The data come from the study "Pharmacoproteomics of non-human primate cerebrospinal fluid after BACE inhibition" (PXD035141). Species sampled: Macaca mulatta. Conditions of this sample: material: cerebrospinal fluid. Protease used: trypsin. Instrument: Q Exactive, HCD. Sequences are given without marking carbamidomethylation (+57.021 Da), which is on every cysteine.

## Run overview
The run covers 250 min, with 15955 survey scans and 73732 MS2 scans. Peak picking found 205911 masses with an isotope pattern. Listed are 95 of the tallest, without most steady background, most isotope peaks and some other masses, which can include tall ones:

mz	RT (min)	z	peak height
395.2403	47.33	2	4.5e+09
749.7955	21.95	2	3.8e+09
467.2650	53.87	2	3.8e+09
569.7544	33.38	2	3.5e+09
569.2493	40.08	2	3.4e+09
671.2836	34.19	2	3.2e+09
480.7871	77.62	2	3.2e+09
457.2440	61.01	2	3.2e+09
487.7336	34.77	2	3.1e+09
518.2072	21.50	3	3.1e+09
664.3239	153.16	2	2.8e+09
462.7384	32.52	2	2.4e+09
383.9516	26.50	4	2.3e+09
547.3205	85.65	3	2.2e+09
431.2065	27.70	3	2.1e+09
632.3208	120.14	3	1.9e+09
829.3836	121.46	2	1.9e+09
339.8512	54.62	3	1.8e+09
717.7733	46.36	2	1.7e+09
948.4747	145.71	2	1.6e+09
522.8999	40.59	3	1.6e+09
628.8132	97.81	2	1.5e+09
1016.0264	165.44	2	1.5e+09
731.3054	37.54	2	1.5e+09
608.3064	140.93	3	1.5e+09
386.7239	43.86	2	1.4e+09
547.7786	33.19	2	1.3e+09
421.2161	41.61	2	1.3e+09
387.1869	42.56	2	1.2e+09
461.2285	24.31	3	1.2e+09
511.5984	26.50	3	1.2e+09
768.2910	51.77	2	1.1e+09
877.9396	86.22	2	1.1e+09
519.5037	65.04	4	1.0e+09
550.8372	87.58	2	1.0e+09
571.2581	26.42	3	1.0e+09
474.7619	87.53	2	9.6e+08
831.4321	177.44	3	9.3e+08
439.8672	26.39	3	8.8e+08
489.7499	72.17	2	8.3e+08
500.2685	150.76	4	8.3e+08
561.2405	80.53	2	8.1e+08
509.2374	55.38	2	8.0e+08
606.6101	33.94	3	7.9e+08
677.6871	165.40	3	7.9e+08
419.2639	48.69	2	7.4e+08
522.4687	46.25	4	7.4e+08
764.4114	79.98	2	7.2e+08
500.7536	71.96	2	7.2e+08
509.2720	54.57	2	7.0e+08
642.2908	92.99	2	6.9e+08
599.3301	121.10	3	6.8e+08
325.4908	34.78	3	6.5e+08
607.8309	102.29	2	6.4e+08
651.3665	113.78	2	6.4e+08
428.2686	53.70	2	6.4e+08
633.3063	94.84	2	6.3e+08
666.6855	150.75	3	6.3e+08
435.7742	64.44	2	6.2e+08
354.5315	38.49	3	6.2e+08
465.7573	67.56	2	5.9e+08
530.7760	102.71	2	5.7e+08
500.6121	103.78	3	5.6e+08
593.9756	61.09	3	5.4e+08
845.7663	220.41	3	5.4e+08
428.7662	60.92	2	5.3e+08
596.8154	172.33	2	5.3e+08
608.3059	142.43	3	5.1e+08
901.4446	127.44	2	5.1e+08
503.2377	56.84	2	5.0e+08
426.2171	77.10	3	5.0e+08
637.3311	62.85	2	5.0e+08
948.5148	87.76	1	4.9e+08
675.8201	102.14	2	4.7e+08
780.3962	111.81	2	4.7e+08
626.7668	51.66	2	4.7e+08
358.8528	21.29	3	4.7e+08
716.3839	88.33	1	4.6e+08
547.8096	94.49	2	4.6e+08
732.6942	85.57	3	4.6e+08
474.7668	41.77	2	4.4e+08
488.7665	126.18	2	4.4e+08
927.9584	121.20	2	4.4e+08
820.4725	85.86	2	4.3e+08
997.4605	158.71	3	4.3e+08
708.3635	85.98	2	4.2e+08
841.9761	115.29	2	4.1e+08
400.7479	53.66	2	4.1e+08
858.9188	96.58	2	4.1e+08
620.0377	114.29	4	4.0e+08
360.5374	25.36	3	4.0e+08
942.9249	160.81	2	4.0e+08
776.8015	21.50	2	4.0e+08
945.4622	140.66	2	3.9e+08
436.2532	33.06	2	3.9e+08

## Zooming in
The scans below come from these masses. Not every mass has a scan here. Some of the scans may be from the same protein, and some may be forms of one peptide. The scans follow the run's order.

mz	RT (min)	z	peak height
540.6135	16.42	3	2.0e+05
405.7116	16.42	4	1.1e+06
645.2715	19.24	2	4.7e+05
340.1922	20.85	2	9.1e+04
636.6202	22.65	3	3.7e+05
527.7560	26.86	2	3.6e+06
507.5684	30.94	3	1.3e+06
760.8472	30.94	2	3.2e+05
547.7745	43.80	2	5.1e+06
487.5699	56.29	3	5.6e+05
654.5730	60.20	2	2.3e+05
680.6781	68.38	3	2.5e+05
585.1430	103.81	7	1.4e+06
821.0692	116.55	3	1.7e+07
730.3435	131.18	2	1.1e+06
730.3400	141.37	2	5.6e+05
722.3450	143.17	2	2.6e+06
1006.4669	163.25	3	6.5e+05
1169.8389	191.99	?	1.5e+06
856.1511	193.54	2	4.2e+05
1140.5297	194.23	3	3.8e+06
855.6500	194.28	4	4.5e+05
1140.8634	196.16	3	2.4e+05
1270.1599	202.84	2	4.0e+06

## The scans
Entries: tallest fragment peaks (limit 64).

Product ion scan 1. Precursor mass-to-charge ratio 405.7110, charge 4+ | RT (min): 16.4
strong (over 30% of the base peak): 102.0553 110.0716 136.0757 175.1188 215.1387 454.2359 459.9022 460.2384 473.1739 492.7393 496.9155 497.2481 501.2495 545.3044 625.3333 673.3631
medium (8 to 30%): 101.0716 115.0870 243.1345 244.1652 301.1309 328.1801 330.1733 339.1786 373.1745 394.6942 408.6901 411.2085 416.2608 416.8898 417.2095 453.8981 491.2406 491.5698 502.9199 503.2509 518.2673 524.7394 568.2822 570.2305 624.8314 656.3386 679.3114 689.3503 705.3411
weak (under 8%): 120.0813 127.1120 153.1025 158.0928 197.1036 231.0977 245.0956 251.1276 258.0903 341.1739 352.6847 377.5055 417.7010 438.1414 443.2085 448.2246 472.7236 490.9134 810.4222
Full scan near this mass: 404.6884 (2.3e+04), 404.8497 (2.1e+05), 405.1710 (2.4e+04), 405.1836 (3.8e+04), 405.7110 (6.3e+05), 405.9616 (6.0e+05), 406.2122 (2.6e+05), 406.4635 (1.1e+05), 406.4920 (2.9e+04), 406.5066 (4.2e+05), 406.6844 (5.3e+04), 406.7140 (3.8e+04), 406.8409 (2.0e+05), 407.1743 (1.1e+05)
Top hit: LEEGRPQHQEQLR
Confidence in the match: 99%
Protein: Golgi integral membrane protein 4 (GOLIM4, H9H468)
Matched peaks: 175.12 y1 +R | 416.26 y3 +QL | 545.30 y4 +E | 673.36 y5 +Q | 518.27 y8 2+ +PQH | 624.83 y10 2+ +GR | 416.89 y10 3+ | 689.35 y11 2+ +E | 459.90 y11 3+ | 502.92 y12 3+ +E | 243.13 b2 +LE | 158.09 y1-NH3 | 656.34 y5-NH3 | 328.18 y5-H2O 2+ | 215.14 a2 | 101.07 Q immonium | 102.06 E immonium | 110.07 H immonium | 460.24 y11 3+ 13C | 503.25 y12 3+ 13C | 625.33 y10 2+ 13C

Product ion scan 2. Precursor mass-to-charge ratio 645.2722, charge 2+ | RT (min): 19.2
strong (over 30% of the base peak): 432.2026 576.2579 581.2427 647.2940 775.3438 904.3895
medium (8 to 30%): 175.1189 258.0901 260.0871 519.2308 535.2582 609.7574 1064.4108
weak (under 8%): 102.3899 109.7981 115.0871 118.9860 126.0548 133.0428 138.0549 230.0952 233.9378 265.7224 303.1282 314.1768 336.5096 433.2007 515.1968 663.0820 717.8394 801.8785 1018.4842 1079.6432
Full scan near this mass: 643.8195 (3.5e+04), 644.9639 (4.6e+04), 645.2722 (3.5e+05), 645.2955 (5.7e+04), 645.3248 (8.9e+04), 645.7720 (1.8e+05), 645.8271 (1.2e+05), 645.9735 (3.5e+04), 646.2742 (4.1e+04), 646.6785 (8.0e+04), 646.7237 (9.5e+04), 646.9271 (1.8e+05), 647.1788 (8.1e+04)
Top hit: AGPCEQAGSPCR
Confidence in the match: 99%
Protein: Protein delta homolog 2 (DLK2, F7G7Y2)
Matched peaks: 175.12 y1 +R | 432.20 y3 +PC | 519.23 y4 +S | 576.26 y5 +G | 647.29 y6 +A | 775.34 y7 +Q | 904.39 y8 +E | 1064.41 y9 +C | 581.24 y10 2+ +P | 609.76 y11 2+ +G | 515.20 b5 | 230.10 int(PC-CO) | 258.09 int(PC) | 133.04 C(cam) immonium

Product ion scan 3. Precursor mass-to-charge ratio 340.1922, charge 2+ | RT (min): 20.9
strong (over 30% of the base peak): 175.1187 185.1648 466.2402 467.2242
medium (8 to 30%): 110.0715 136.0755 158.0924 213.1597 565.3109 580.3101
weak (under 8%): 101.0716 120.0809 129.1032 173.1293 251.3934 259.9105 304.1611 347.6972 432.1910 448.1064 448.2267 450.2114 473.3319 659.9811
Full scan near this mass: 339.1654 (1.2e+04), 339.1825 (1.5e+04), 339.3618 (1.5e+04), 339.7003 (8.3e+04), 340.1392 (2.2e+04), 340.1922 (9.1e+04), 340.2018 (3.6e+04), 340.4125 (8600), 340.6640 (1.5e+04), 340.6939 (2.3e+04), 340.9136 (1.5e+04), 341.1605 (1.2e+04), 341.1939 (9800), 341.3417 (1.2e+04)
Top hit: VFGASAK
Confidence in the match: 90%
Protein: glycogenin glucosyltransferase (GYG1, A0A1D5RA91)
Matched peaks: 580.31 y6 | 304.16 b3 +VFG | 129.10 y1-H2O | 120.08 F immonium

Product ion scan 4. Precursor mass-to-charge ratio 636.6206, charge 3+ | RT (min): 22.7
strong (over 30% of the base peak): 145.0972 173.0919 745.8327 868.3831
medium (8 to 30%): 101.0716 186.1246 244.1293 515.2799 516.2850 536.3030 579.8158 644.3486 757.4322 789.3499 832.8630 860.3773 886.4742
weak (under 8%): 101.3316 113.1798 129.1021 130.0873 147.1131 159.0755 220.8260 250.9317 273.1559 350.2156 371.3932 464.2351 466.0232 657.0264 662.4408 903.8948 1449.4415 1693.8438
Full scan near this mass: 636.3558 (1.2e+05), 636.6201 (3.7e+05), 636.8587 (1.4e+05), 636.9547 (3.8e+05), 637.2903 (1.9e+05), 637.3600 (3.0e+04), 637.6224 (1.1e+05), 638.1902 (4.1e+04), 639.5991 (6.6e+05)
Top hit: TAASSPLSDHSSSSESTEK
Confidence in the match: 90%
Protein: Protein HEG homolog 1 (HEG1, F6RHB7)
Matched peaks: 147.11 y1 +K | 464.24 y4 +STE | 745.83 y14 2+ | 789.35 y15 2+ +S | 832.86 y16 2+ +S | 868.38 y17 2+ +A | 903.89 y18 2+ +A | 173.09 b2 +TA | 244.13 b3 +A | 129.10 y1-H2O | 130.09 y1-NH3 | 145.10 a2 | 159.08 int(AS)

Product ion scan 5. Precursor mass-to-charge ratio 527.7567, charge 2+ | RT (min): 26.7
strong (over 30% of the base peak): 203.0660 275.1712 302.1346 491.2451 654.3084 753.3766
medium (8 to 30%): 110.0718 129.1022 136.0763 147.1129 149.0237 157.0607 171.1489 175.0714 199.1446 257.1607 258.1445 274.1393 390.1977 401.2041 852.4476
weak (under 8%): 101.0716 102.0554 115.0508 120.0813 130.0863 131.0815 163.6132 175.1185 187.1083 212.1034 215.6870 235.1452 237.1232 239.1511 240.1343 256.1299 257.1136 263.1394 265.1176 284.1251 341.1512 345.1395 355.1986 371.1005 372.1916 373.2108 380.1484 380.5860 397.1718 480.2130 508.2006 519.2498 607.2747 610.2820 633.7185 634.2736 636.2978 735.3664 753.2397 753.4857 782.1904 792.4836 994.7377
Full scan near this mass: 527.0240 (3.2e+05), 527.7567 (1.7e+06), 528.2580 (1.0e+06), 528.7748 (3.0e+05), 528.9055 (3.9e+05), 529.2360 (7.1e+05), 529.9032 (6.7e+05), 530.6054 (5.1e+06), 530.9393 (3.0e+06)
Top hit: SDVVYTDQK
Confidence in the match: 99%
Protein: Alpha-1-acid glycoprotein (ORM1, F7H7G9)
Matched peaks: 147.11 y1 +K | 275.17 y2 +Q | 390.20 y3 +D | 491.25 y4 +T | 654.31 y5 +Y | 753.38 y6 +V | 852.45 y7 +V | 203.07 b2 +SD | 302.13 b3 +V | 401.20 b4 +V | 129.10 y1-H2O | 130.09 y1-NH3 | 257.16 y2-H2O | 258.14 y2-NH3 | 372.19 y3-H2O | 237.12 y4-H2O 2+ | 636.30 y5-H2O | 735.37 y6-H2O | 284.13 b3-H2O | 175.07 a2 | 274.14 a3 | 373.21 a4 | 171.15 int(VV-CO) | 199.14 int(VV) | 235.15 int(VY-CO) | 263.14 int(VY) | 265.12 int(YT) | 345.14 int(TDQ) | 508.20 int(YTDQ) | 101.07 Q immonium | 136.08 Y immonium

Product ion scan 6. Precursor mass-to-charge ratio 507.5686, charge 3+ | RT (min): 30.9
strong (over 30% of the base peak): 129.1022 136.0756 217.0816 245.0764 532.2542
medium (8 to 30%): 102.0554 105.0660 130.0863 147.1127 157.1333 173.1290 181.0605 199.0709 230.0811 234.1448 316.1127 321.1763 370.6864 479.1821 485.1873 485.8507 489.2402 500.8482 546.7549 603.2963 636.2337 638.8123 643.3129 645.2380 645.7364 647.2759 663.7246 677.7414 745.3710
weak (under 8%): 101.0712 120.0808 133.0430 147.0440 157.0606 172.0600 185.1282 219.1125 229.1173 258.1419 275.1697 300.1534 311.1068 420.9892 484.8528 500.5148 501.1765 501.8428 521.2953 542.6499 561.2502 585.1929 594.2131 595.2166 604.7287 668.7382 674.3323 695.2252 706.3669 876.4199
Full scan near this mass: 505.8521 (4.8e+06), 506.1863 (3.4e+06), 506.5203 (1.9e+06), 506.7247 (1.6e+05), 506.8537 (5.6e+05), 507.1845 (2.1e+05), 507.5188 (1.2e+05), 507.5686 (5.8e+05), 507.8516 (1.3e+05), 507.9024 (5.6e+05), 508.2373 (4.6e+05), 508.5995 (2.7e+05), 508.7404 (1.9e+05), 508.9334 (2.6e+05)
Top hit: DEALDTTKDPCQK
Confidence in the match: 99%
Protein: Testican-2 (SPOCK2, H9YV60)
Matched peaks: 147.11 y1 +K | 275.17 y2 +Q | 532.25 y4 +PC | 647.28 y5 +D | 876.42 y7 +TK | 489.24 y8 2+ +T | 546.75 y9 2+ +D | 603.30 y10 2+ +L | 638.81 y11 2+ +A | 245.08 b2 +DE | 316.11 b3 +A | 129.10 y1-H2O | 130.09 y1-NH3 | 258.14 y2-NH3 | 217.08 a2 | 300.15 int(ALD) | 501.18 int(DPCQ) | 101.07 Q immonium | 102.06 E immonium | 133.04 C(cam) immonium

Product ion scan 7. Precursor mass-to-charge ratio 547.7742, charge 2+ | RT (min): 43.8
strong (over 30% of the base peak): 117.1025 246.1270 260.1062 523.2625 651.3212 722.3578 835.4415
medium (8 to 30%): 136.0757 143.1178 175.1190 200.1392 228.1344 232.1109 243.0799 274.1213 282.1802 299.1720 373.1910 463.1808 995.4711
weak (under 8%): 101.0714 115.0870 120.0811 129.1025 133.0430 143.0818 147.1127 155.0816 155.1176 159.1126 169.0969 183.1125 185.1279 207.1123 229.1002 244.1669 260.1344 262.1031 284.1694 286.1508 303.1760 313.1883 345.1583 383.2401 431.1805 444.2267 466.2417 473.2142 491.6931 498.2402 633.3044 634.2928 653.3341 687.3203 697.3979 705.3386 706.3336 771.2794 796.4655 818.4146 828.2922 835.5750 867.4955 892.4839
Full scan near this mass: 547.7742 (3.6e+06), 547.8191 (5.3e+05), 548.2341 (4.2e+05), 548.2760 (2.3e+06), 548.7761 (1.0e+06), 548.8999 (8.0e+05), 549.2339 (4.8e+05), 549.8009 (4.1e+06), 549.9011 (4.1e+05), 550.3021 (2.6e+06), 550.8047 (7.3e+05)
Top hit: VCIAQGYQR
Confidence in the match: 99%
Protein: Testican-2 (SPOCK2, H9YV60)
Matched peaks: 175.12 y1 +R | 303.18 y2 +Q | 466.24 y3 +Y | 523.26 y4 +G | 651.32 y5 +Q | 722.36 y6 +A | 835.44 y7 +I | 995.47 y8 +C | 498.24 y8 2+ | 260.11 b2 +VC | 373.19 b3 +I | 444.23 b4 +A | 286.15 y2-NH3 | 634.29 y5-NH3 | 818.41 y7-NH3 | 232.11 a2 | 185.13 int(IA) | 246.13 int(CI-CO) | 274.12 int(CI) | 313.19 int(IAQ) | 345.16 int(CIA) | 473.21 int(CIAQ) | 101.07 Q immonium | 133.04 C(cam) immonium | 136.08 Y immonium

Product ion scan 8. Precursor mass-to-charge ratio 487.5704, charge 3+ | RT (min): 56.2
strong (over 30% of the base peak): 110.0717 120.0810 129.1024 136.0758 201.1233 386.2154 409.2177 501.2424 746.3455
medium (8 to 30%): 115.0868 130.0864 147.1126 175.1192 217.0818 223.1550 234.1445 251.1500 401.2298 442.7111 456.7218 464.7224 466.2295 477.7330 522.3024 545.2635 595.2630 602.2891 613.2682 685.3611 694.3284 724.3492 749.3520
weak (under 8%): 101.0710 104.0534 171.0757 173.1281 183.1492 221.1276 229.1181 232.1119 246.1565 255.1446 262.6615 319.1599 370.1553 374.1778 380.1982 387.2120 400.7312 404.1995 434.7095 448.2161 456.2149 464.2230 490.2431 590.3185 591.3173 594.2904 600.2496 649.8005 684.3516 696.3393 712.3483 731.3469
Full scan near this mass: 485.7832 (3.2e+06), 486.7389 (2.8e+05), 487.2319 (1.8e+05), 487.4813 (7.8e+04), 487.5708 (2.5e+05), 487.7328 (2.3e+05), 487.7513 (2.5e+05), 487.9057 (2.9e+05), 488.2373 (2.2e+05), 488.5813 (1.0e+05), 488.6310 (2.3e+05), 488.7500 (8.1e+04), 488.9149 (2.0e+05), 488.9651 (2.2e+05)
Top hit: TMHAATVFTDGGPR
Confidence in the match: 99%
Protein: Protein HEG homolog 1 (HEG1, F6RHB7)
Matched peaks: 175.12 y1 +R | 386.22 y4 +GGP | 501.24 y5 +D | 602.29 y6 +T | 749.35 y7 +F | 370.16 b3 +TMH | 712.35 b7 | 595.26 b12 2+ | 255.14 y2-NH3 | 731.35 y7-H2O | 466.23 y9-H2O 2+ | 694.33 b7-H2O | 684.35 a7 | 104.05 M immonium | 110.07 H immonium | 120.08 F immonium

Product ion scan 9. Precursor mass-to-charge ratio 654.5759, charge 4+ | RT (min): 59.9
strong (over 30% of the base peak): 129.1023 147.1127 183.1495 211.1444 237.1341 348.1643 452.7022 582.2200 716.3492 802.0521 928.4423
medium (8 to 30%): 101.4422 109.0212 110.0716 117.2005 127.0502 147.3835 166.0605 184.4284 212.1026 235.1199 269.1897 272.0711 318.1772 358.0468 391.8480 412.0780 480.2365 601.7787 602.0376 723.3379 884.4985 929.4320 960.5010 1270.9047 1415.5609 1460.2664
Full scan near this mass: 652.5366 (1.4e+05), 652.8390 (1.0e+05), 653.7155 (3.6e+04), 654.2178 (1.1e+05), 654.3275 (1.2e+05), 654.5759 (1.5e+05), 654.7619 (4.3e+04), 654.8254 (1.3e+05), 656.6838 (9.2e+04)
Top hit: unidentified

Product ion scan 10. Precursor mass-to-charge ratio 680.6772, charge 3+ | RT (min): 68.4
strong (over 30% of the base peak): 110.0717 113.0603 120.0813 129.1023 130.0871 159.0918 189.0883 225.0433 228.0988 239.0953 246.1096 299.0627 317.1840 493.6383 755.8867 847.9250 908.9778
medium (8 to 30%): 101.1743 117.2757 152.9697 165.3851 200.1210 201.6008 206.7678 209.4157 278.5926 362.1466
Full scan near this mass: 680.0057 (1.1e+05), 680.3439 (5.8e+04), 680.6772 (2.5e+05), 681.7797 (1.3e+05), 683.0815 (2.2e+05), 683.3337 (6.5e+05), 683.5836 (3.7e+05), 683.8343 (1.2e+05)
Top hit: TSGVPSPGTHTLATVTGNGER as its M+1 isotope
Confidence in the match: 60%
Protein: Protein HEG homolog 1 (HEG1, F6RHB7), if the peptide is right
Matched peaks: 755.89 y15 2+ | 847.93 y17 2+ +PS | 189.09 b2 +TS | 246.11 b3 +G | 228.10 b3-H2O | 110.07 H immonium

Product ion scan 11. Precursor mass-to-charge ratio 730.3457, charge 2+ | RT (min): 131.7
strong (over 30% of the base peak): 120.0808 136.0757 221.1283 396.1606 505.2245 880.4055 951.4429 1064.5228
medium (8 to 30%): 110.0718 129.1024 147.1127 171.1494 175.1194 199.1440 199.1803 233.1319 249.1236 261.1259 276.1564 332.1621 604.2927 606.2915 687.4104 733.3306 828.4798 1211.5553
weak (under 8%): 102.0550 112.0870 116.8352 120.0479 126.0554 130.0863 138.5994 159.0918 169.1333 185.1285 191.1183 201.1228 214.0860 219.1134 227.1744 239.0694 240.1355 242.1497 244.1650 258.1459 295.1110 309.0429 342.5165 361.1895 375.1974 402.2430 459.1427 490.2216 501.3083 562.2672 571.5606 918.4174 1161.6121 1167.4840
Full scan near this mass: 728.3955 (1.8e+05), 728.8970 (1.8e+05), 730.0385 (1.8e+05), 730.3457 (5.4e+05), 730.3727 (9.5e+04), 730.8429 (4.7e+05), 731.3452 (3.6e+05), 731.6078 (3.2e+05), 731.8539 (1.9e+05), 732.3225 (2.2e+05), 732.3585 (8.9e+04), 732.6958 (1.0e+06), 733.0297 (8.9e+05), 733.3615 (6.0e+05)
Top hit: TFM[+15.9949]LAFEVNDEK
Confidence in the match: 99%
Protein: Alpha-1-acid glycoprotein (ORM1, F7H7G9)
Matched peaks: 147.11 y1 +K | 276.16 y2 +E | 505.22 y4 +ND | 604.29 y5 +V | 733.33 y6 +E | 880.41 y7 +F | 951.44 y8 +A | 1064.52 y9 +L | 1211.56 y10 +M[+15.9949] | 606.29 y10 2+ | 249.12 b2 +TF | 396.16 b3 +M[+15.9949] | 129.10 y1-H2O | 130.09 y1-NH3 | 258.15 y2-H2O | 332.16 b3-CH4SO | 562.27 b5-H2O | 221.13 a2 | 185.13 int(LA) | 191.12 int(AF-CO) | 219.11 int(AF) | 233.13 int(M[+15.9949]L-CO) | 261.13 int(M[+15.9949]L) | 295.11 int(FM[+15.9949]) | 102.06 E immonium | 120.08 F immonium

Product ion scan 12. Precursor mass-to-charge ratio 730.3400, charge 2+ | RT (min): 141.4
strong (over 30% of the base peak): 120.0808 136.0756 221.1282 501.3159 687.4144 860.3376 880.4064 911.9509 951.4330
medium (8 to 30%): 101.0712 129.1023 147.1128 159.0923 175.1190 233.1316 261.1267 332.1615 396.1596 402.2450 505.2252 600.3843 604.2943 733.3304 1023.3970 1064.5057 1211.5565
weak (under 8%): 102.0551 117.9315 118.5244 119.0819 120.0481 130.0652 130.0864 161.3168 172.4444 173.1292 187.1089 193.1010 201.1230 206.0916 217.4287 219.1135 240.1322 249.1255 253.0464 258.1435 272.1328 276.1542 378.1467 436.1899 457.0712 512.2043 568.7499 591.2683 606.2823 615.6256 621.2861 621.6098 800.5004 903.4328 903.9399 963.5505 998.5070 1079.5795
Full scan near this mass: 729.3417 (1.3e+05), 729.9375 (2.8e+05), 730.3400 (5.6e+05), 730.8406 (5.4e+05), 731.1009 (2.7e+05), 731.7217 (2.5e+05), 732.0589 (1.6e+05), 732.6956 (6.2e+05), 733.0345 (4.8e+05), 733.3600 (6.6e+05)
The same precursor as scan 11, but 10 min later. Recurring here: that scan's y4, y5, y6, y7, y8, y9, y10 and y10 2+.
Top hit: TFM[+15.9949]LAFEVNDEK
Confidence in the match: 99%
Protein: Alpha-1-acid glycoprotein (ORM1, F7H7G9)
Matched peaks: 147.11 y1 +K | 276.15 y2 +E | 505.23 y4 +ND | 604.29 y5 +V | 733.33 y6 +E | 880.41 y7 +F | 951.43 y8 +A | 1064.51 y9 +L | 1211.56 y10 +M[+15.9949] | 606.28 y10 2+ | 249.13 b2 +TF | 396.16 b3 +M[+15.9949] | 129.10 y1-H2O | 130.09 y1-NH3 | 258.14 y2-H2O | 332.16 b3-CH4SO | 378.15 b3-H2O | 221.13 a2 | 102.06 E immonium | 120.08 F immonium

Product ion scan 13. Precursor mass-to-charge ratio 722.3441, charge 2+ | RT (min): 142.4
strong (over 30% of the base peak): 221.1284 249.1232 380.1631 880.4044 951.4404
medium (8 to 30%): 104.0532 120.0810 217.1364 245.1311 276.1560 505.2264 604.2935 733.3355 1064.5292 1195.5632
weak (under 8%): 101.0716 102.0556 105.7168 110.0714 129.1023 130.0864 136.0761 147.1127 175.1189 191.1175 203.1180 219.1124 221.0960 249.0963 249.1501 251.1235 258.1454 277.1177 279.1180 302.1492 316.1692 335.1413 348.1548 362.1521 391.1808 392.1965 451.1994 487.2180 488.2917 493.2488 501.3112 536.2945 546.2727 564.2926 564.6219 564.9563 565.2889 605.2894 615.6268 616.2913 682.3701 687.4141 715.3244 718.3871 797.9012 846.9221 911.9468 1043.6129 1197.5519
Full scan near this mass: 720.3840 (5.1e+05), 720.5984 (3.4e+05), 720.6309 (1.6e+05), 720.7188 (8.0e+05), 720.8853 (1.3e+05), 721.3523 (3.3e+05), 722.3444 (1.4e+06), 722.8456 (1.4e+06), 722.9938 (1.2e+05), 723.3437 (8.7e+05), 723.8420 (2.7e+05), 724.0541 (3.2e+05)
Compared with scan 12, this peptide measures about 15.99 Da lighter. Shared peaks include that scan's y1, y2, y4, y5, y6, y7, y8 and y9. Moved by the same mass: that scan's b3 to 380.16, y10 to 1195.56.
Top hit: TFMLAFEVNDEK
Confidence in the match: 99%
Protein: Alpha-1-acid glycoprotein (ORM1, F7H7G9)
Matched peaks: 147.11 y1 +K | 276.16 y2 +E | 391.18 y3 +D | 505.23 y4 +N | 604.29 y5 +V | 733.34 y6 +E | 880.40 y7 +F | 951.44 y8 +A | 1064.53 y9 +L | 1195.56 y10 +M | 249.12 b2 +TF | 380.16 b3 +M | 493.25 b4 +L | 129.10 y1-H2O | 130.09 y1-NH3 | 258.15 y2-H2O | 487.22 y4-H2O | 715.32 y6-H2O | 362.15 b3-H2O | 546.27 b5-H2O | 221.13 a2 | 191.12 int(AF-CO) | 217.14 int(ML-CO) | 219.11 int(AF) | 245.13 int(ML) | 251.12 int(FM-CO) | 277.12 int(FE) | 279.12 int(FM) | 316.17 int(MLA) | 348.15 int(AFE) | 102.06 E immonium | 104.05 M immonium | 120.08 F immonium

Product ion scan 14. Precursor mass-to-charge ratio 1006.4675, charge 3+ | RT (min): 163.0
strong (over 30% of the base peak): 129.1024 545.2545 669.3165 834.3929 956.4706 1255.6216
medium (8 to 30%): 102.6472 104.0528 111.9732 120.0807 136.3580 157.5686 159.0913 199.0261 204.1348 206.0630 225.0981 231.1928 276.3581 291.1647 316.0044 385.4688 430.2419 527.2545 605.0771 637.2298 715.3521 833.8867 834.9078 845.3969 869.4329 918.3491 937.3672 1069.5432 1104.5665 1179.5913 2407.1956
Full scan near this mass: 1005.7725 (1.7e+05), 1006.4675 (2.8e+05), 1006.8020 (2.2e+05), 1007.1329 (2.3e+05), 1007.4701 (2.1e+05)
Top hit: GLKEGETPGNFMEDEQWLSSISQYSGK
Confidence in the match: 90%
Protein: Testican-2 (SPOCK2, H9YV60)
Matched peaks: 204.13 y2 +GK | 291.16 y3 +S | 669.32 y6 +SQY | 956.47 y9 +SSI | 1069.54 y10 +L | 1255.62 y11 +W | 715.35 b7 | 869.43 b9 +PG | 129.10 y1-H2O | 104.05 M immonium | 120.08 F immonium | 159.09 W immonium

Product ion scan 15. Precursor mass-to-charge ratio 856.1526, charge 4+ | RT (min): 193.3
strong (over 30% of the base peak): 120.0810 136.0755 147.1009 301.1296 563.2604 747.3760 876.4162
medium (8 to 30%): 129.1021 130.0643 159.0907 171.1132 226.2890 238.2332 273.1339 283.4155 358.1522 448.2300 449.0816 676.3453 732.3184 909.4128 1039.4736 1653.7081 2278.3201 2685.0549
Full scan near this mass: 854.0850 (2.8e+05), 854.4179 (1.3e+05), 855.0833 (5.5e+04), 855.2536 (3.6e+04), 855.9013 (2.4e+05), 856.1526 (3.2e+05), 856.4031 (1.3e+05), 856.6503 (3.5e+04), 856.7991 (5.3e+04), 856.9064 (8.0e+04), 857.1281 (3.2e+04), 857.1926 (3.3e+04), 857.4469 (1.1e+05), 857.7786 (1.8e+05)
Top hit: NWGVSVYADKPETTEEQLGEFYEALDCLR as its M+2 isotope
Confidence in the match: 90%
Protein: Alpha-1-acid glycoprotein (ORM1, F7H7G9)
Matched peaks: 448.23 y3 +CLR | 563.26 y4 +D | 676.35 y5 +L | 747.38 y6 +A | 876.42 y7 +E | 1039.47 y8 +Y | 301.13 b2 +NW | 358.15 b3 +G | 273.13 a2 | 171.11 int(LG) | 120.08 F immonium | 136.08 Y immonium | 159.09 W immonium

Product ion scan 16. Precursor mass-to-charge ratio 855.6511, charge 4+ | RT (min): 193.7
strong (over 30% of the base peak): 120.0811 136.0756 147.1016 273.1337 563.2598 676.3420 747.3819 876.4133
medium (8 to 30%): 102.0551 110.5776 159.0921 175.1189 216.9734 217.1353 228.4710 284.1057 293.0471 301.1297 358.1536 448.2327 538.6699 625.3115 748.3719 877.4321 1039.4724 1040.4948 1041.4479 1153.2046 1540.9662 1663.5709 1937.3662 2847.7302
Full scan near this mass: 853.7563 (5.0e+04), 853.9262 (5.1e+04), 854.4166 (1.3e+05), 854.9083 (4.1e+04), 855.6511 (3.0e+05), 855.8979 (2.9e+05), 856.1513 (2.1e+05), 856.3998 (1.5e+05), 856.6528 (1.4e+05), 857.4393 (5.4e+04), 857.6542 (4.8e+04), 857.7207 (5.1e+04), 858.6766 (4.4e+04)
Top hit: NWGVSVYADKPETTEEQLGEFYEALDCLR
Confidence in the match: 90%
Protein: Alpha-1-acid glycoprotein (ORM1, F7H7G9)
Matched peaks: 175.12 y1 +R | 448.23 y3 +CL | 563.26 y4 +D | 676.34 y5 +L | 747.38 y6 +A | 876.41 y7 +E | 1039.47 y8 +Y | 1040.49 y27 3+ | 301.13 b2 +NW | 358.15 b3 +G | 877.43 b8 | 284.11 b2-NH3 | 625.31 b6-H2O | 273.13 a2 | 102.06 E immonium | 120.08 F immonium | 136.08 Y immonium | 159.09 W immonium

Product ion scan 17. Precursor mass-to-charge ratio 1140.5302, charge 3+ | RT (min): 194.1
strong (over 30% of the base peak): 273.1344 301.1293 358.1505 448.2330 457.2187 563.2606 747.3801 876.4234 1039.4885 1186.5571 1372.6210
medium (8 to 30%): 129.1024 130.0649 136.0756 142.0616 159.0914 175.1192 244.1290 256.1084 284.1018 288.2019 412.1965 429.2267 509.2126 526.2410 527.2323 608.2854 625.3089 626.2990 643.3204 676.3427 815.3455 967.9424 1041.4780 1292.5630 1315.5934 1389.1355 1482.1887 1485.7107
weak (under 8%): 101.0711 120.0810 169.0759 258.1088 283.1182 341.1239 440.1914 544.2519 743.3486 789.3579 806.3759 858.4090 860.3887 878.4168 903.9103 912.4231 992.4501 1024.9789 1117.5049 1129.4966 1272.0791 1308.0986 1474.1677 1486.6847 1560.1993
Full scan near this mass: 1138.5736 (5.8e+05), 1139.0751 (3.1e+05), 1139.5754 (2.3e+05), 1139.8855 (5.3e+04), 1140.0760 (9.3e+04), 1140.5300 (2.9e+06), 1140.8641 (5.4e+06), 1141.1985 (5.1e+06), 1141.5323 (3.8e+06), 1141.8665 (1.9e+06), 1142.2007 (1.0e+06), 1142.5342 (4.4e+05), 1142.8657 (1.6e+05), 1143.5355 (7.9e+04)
The same neutral mass as scan 16, at another charge and at about the same time. The peaks in common include scan 16's b3, y1, y3, y4, y5, y6, y7 and y8.
Top hit: NWGVSVYADKPETTEEQLGEFYEALDCLR
Confidence in the match: 99%
Protein: Alpha-1-acid glycoprotein (ORM1, F7H7G9)
Matched peaks: 175.12 y1 +R | 288.20 y2 +L | 448.23 y3 +C | 563.26 y4 +D | 676.34 y5 +L | 747.38 y6 +A | 876.42 y7 +E | 1039.49 y8 +Y | 1186.56 y9 +F | 1315.59 y10 +E | 1372.62 y11 +G | 1485.71 y12 +L | 743.35 y12 2+ | 1272.08 y21 2+ | 1389.14 y23 2+ +YA | 1482.19 y25 2+ +SV | 301.13 b2 +NW | 358.15 b3 +G | 457.22 b4 +V | 544.25 b5 +S | 643.32 b6 +V | 806.38 b7 +Y | 992.45 b9 +AD | 903.91 b16 2+ | 967.94 b17 2+ +Q | 1117.50 b20 2+ +LGE | 1486.68 b26 2+ | 858.41 y7-H2O | 283.12 b2-H2O | 284.10 b2-NH3 | 341.12 b3-NH3 | 440.19 b4-NH3 | 526.24 b5-H2O | 625.31 b6-H2O | 626.30 b6-NH3 | 789.36 b7-NH3 | 860.39 b8-NH3 | 273.13 a2 | 429.23 a4 | 244.13 int(DK) | 258.11 int(EQ) | 101.07 Q immonium | 120.08 F immonium | 136.08 Y immonium | 159.09 W immonium

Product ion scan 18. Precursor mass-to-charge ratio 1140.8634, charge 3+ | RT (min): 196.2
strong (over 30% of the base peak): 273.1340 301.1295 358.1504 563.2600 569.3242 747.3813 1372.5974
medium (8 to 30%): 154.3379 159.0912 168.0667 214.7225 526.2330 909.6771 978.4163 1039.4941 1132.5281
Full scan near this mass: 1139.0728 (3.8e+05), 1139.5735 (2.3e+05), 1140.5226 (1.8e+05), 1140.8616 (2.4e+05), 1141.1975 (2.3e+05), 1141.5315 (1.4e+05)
Top hit: NWGVSVYADKPETTEEQLGEFYEALDCLR as its M+1 isotope
Confidence in the match: 60%
Protein: Alpha-1-acid glycoprotein (ORM1, F7H7G9), if the peptide is right
Matched peaks: 563.26 y4 | 747.38 y6 +AL | 1039.49 y8 +YE | 301.13 b2 +NW | 358.15 b3 +G | 273.13 a2 | 159.09 W immonium

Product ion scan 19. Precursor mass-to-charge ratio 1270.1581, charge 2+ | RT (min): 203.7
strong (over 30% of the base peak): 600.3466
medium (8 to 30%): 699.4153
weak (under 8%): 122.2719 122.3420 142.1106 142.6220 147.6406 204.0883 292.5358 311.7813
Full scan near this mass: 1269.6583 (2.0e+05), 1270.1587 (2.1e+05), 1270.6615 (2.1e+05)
Top hit: no reliable match

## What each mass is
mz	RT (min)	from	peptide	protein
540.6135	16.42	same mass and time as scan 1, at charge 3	LEEGRPQHQEQLR	GOLIM4
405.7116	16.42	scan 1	LEEGRPQHQEQLR	GOLIM4
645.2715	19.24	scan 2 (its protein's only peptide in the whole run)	AGPCEQAGSPCR	DLK2 (rests on one peptide)
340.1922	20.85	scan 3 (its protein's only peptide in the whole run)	VFGASAK	GYG1 (rests on one peptide)
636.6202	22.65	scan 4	TAASSPLSDHSSSSESTEK	HEG1
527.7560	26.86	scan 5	SDVVYTDQK	ORM1
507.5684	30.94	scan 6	DEALDTTKDPCQK	SPOCK2
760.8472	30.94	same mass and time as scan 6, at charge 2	DEALDTTKDPCQK	SPOCK2
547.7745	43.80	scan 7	VCIAQGYQR	SPOCK2
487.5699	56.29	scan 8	TMHAATVFTDGGPR	HEG1
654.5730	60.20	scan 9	not assigned	-
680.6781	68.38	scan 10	TSGVPSPGTHTLATVTGNGER as its M+1 isotope (uncertain)	HEG1, if the peptide is right
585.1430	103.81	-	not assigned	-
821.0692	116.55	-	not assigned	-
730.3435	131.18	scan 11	TFM[+15.9949]LAFEVNDEK	ORM1
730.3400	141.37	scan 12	TFM[+15.9949]LAFEVNDEK	ORM1
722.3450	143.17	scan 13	TFMLAFEVNDEK	ORM1
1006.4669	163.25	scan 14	GLKEGETPGNFMEDEQWLSSISQYSGK	SPOCK2
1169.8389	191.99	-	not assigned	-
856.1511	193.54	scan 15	NWGVSVYADKPETTEEQLGEFYEALDCLR as its M+2 isotope	ORM1
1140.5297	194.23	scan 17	NWGVSVYADKPETTEEQLGEFYEALDCLR	ORM1
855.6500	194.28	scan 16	NWGVSVYADKPETTEEQLGEFYEALDCLR	ORM1
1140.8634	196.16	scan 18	NWGVSVYADKPETTEEQLGEFYEALDCLR as its M+1 isotope (uncertain)	ORM1, if the peptide is right
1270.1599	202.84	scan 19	not assigned	-

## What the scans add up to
- Scans 4 and 8: 2 peptides of Protein HEG homolog 1 (HEG1, F6RHB7). These scans cover residues 291-309 and 326-339 of its 1486 residues. Scan 10 may belong here too.
- Scans 5, 11, 12, 13, 15, 16 and 17: 3 peptides of Alpha-1-acid glycoprotein (ORM1, F7H7G9). These scans cover residues 127-167 and 171-179 of its 205 residues. Scan 18 may belong here too.
- Scans 6, 7 and 14: 3 peptides of Testican-2 (SPOCK2, H9YV60). These scans cover residues 28-54, 80-92 and 100-108 of its 424 residues.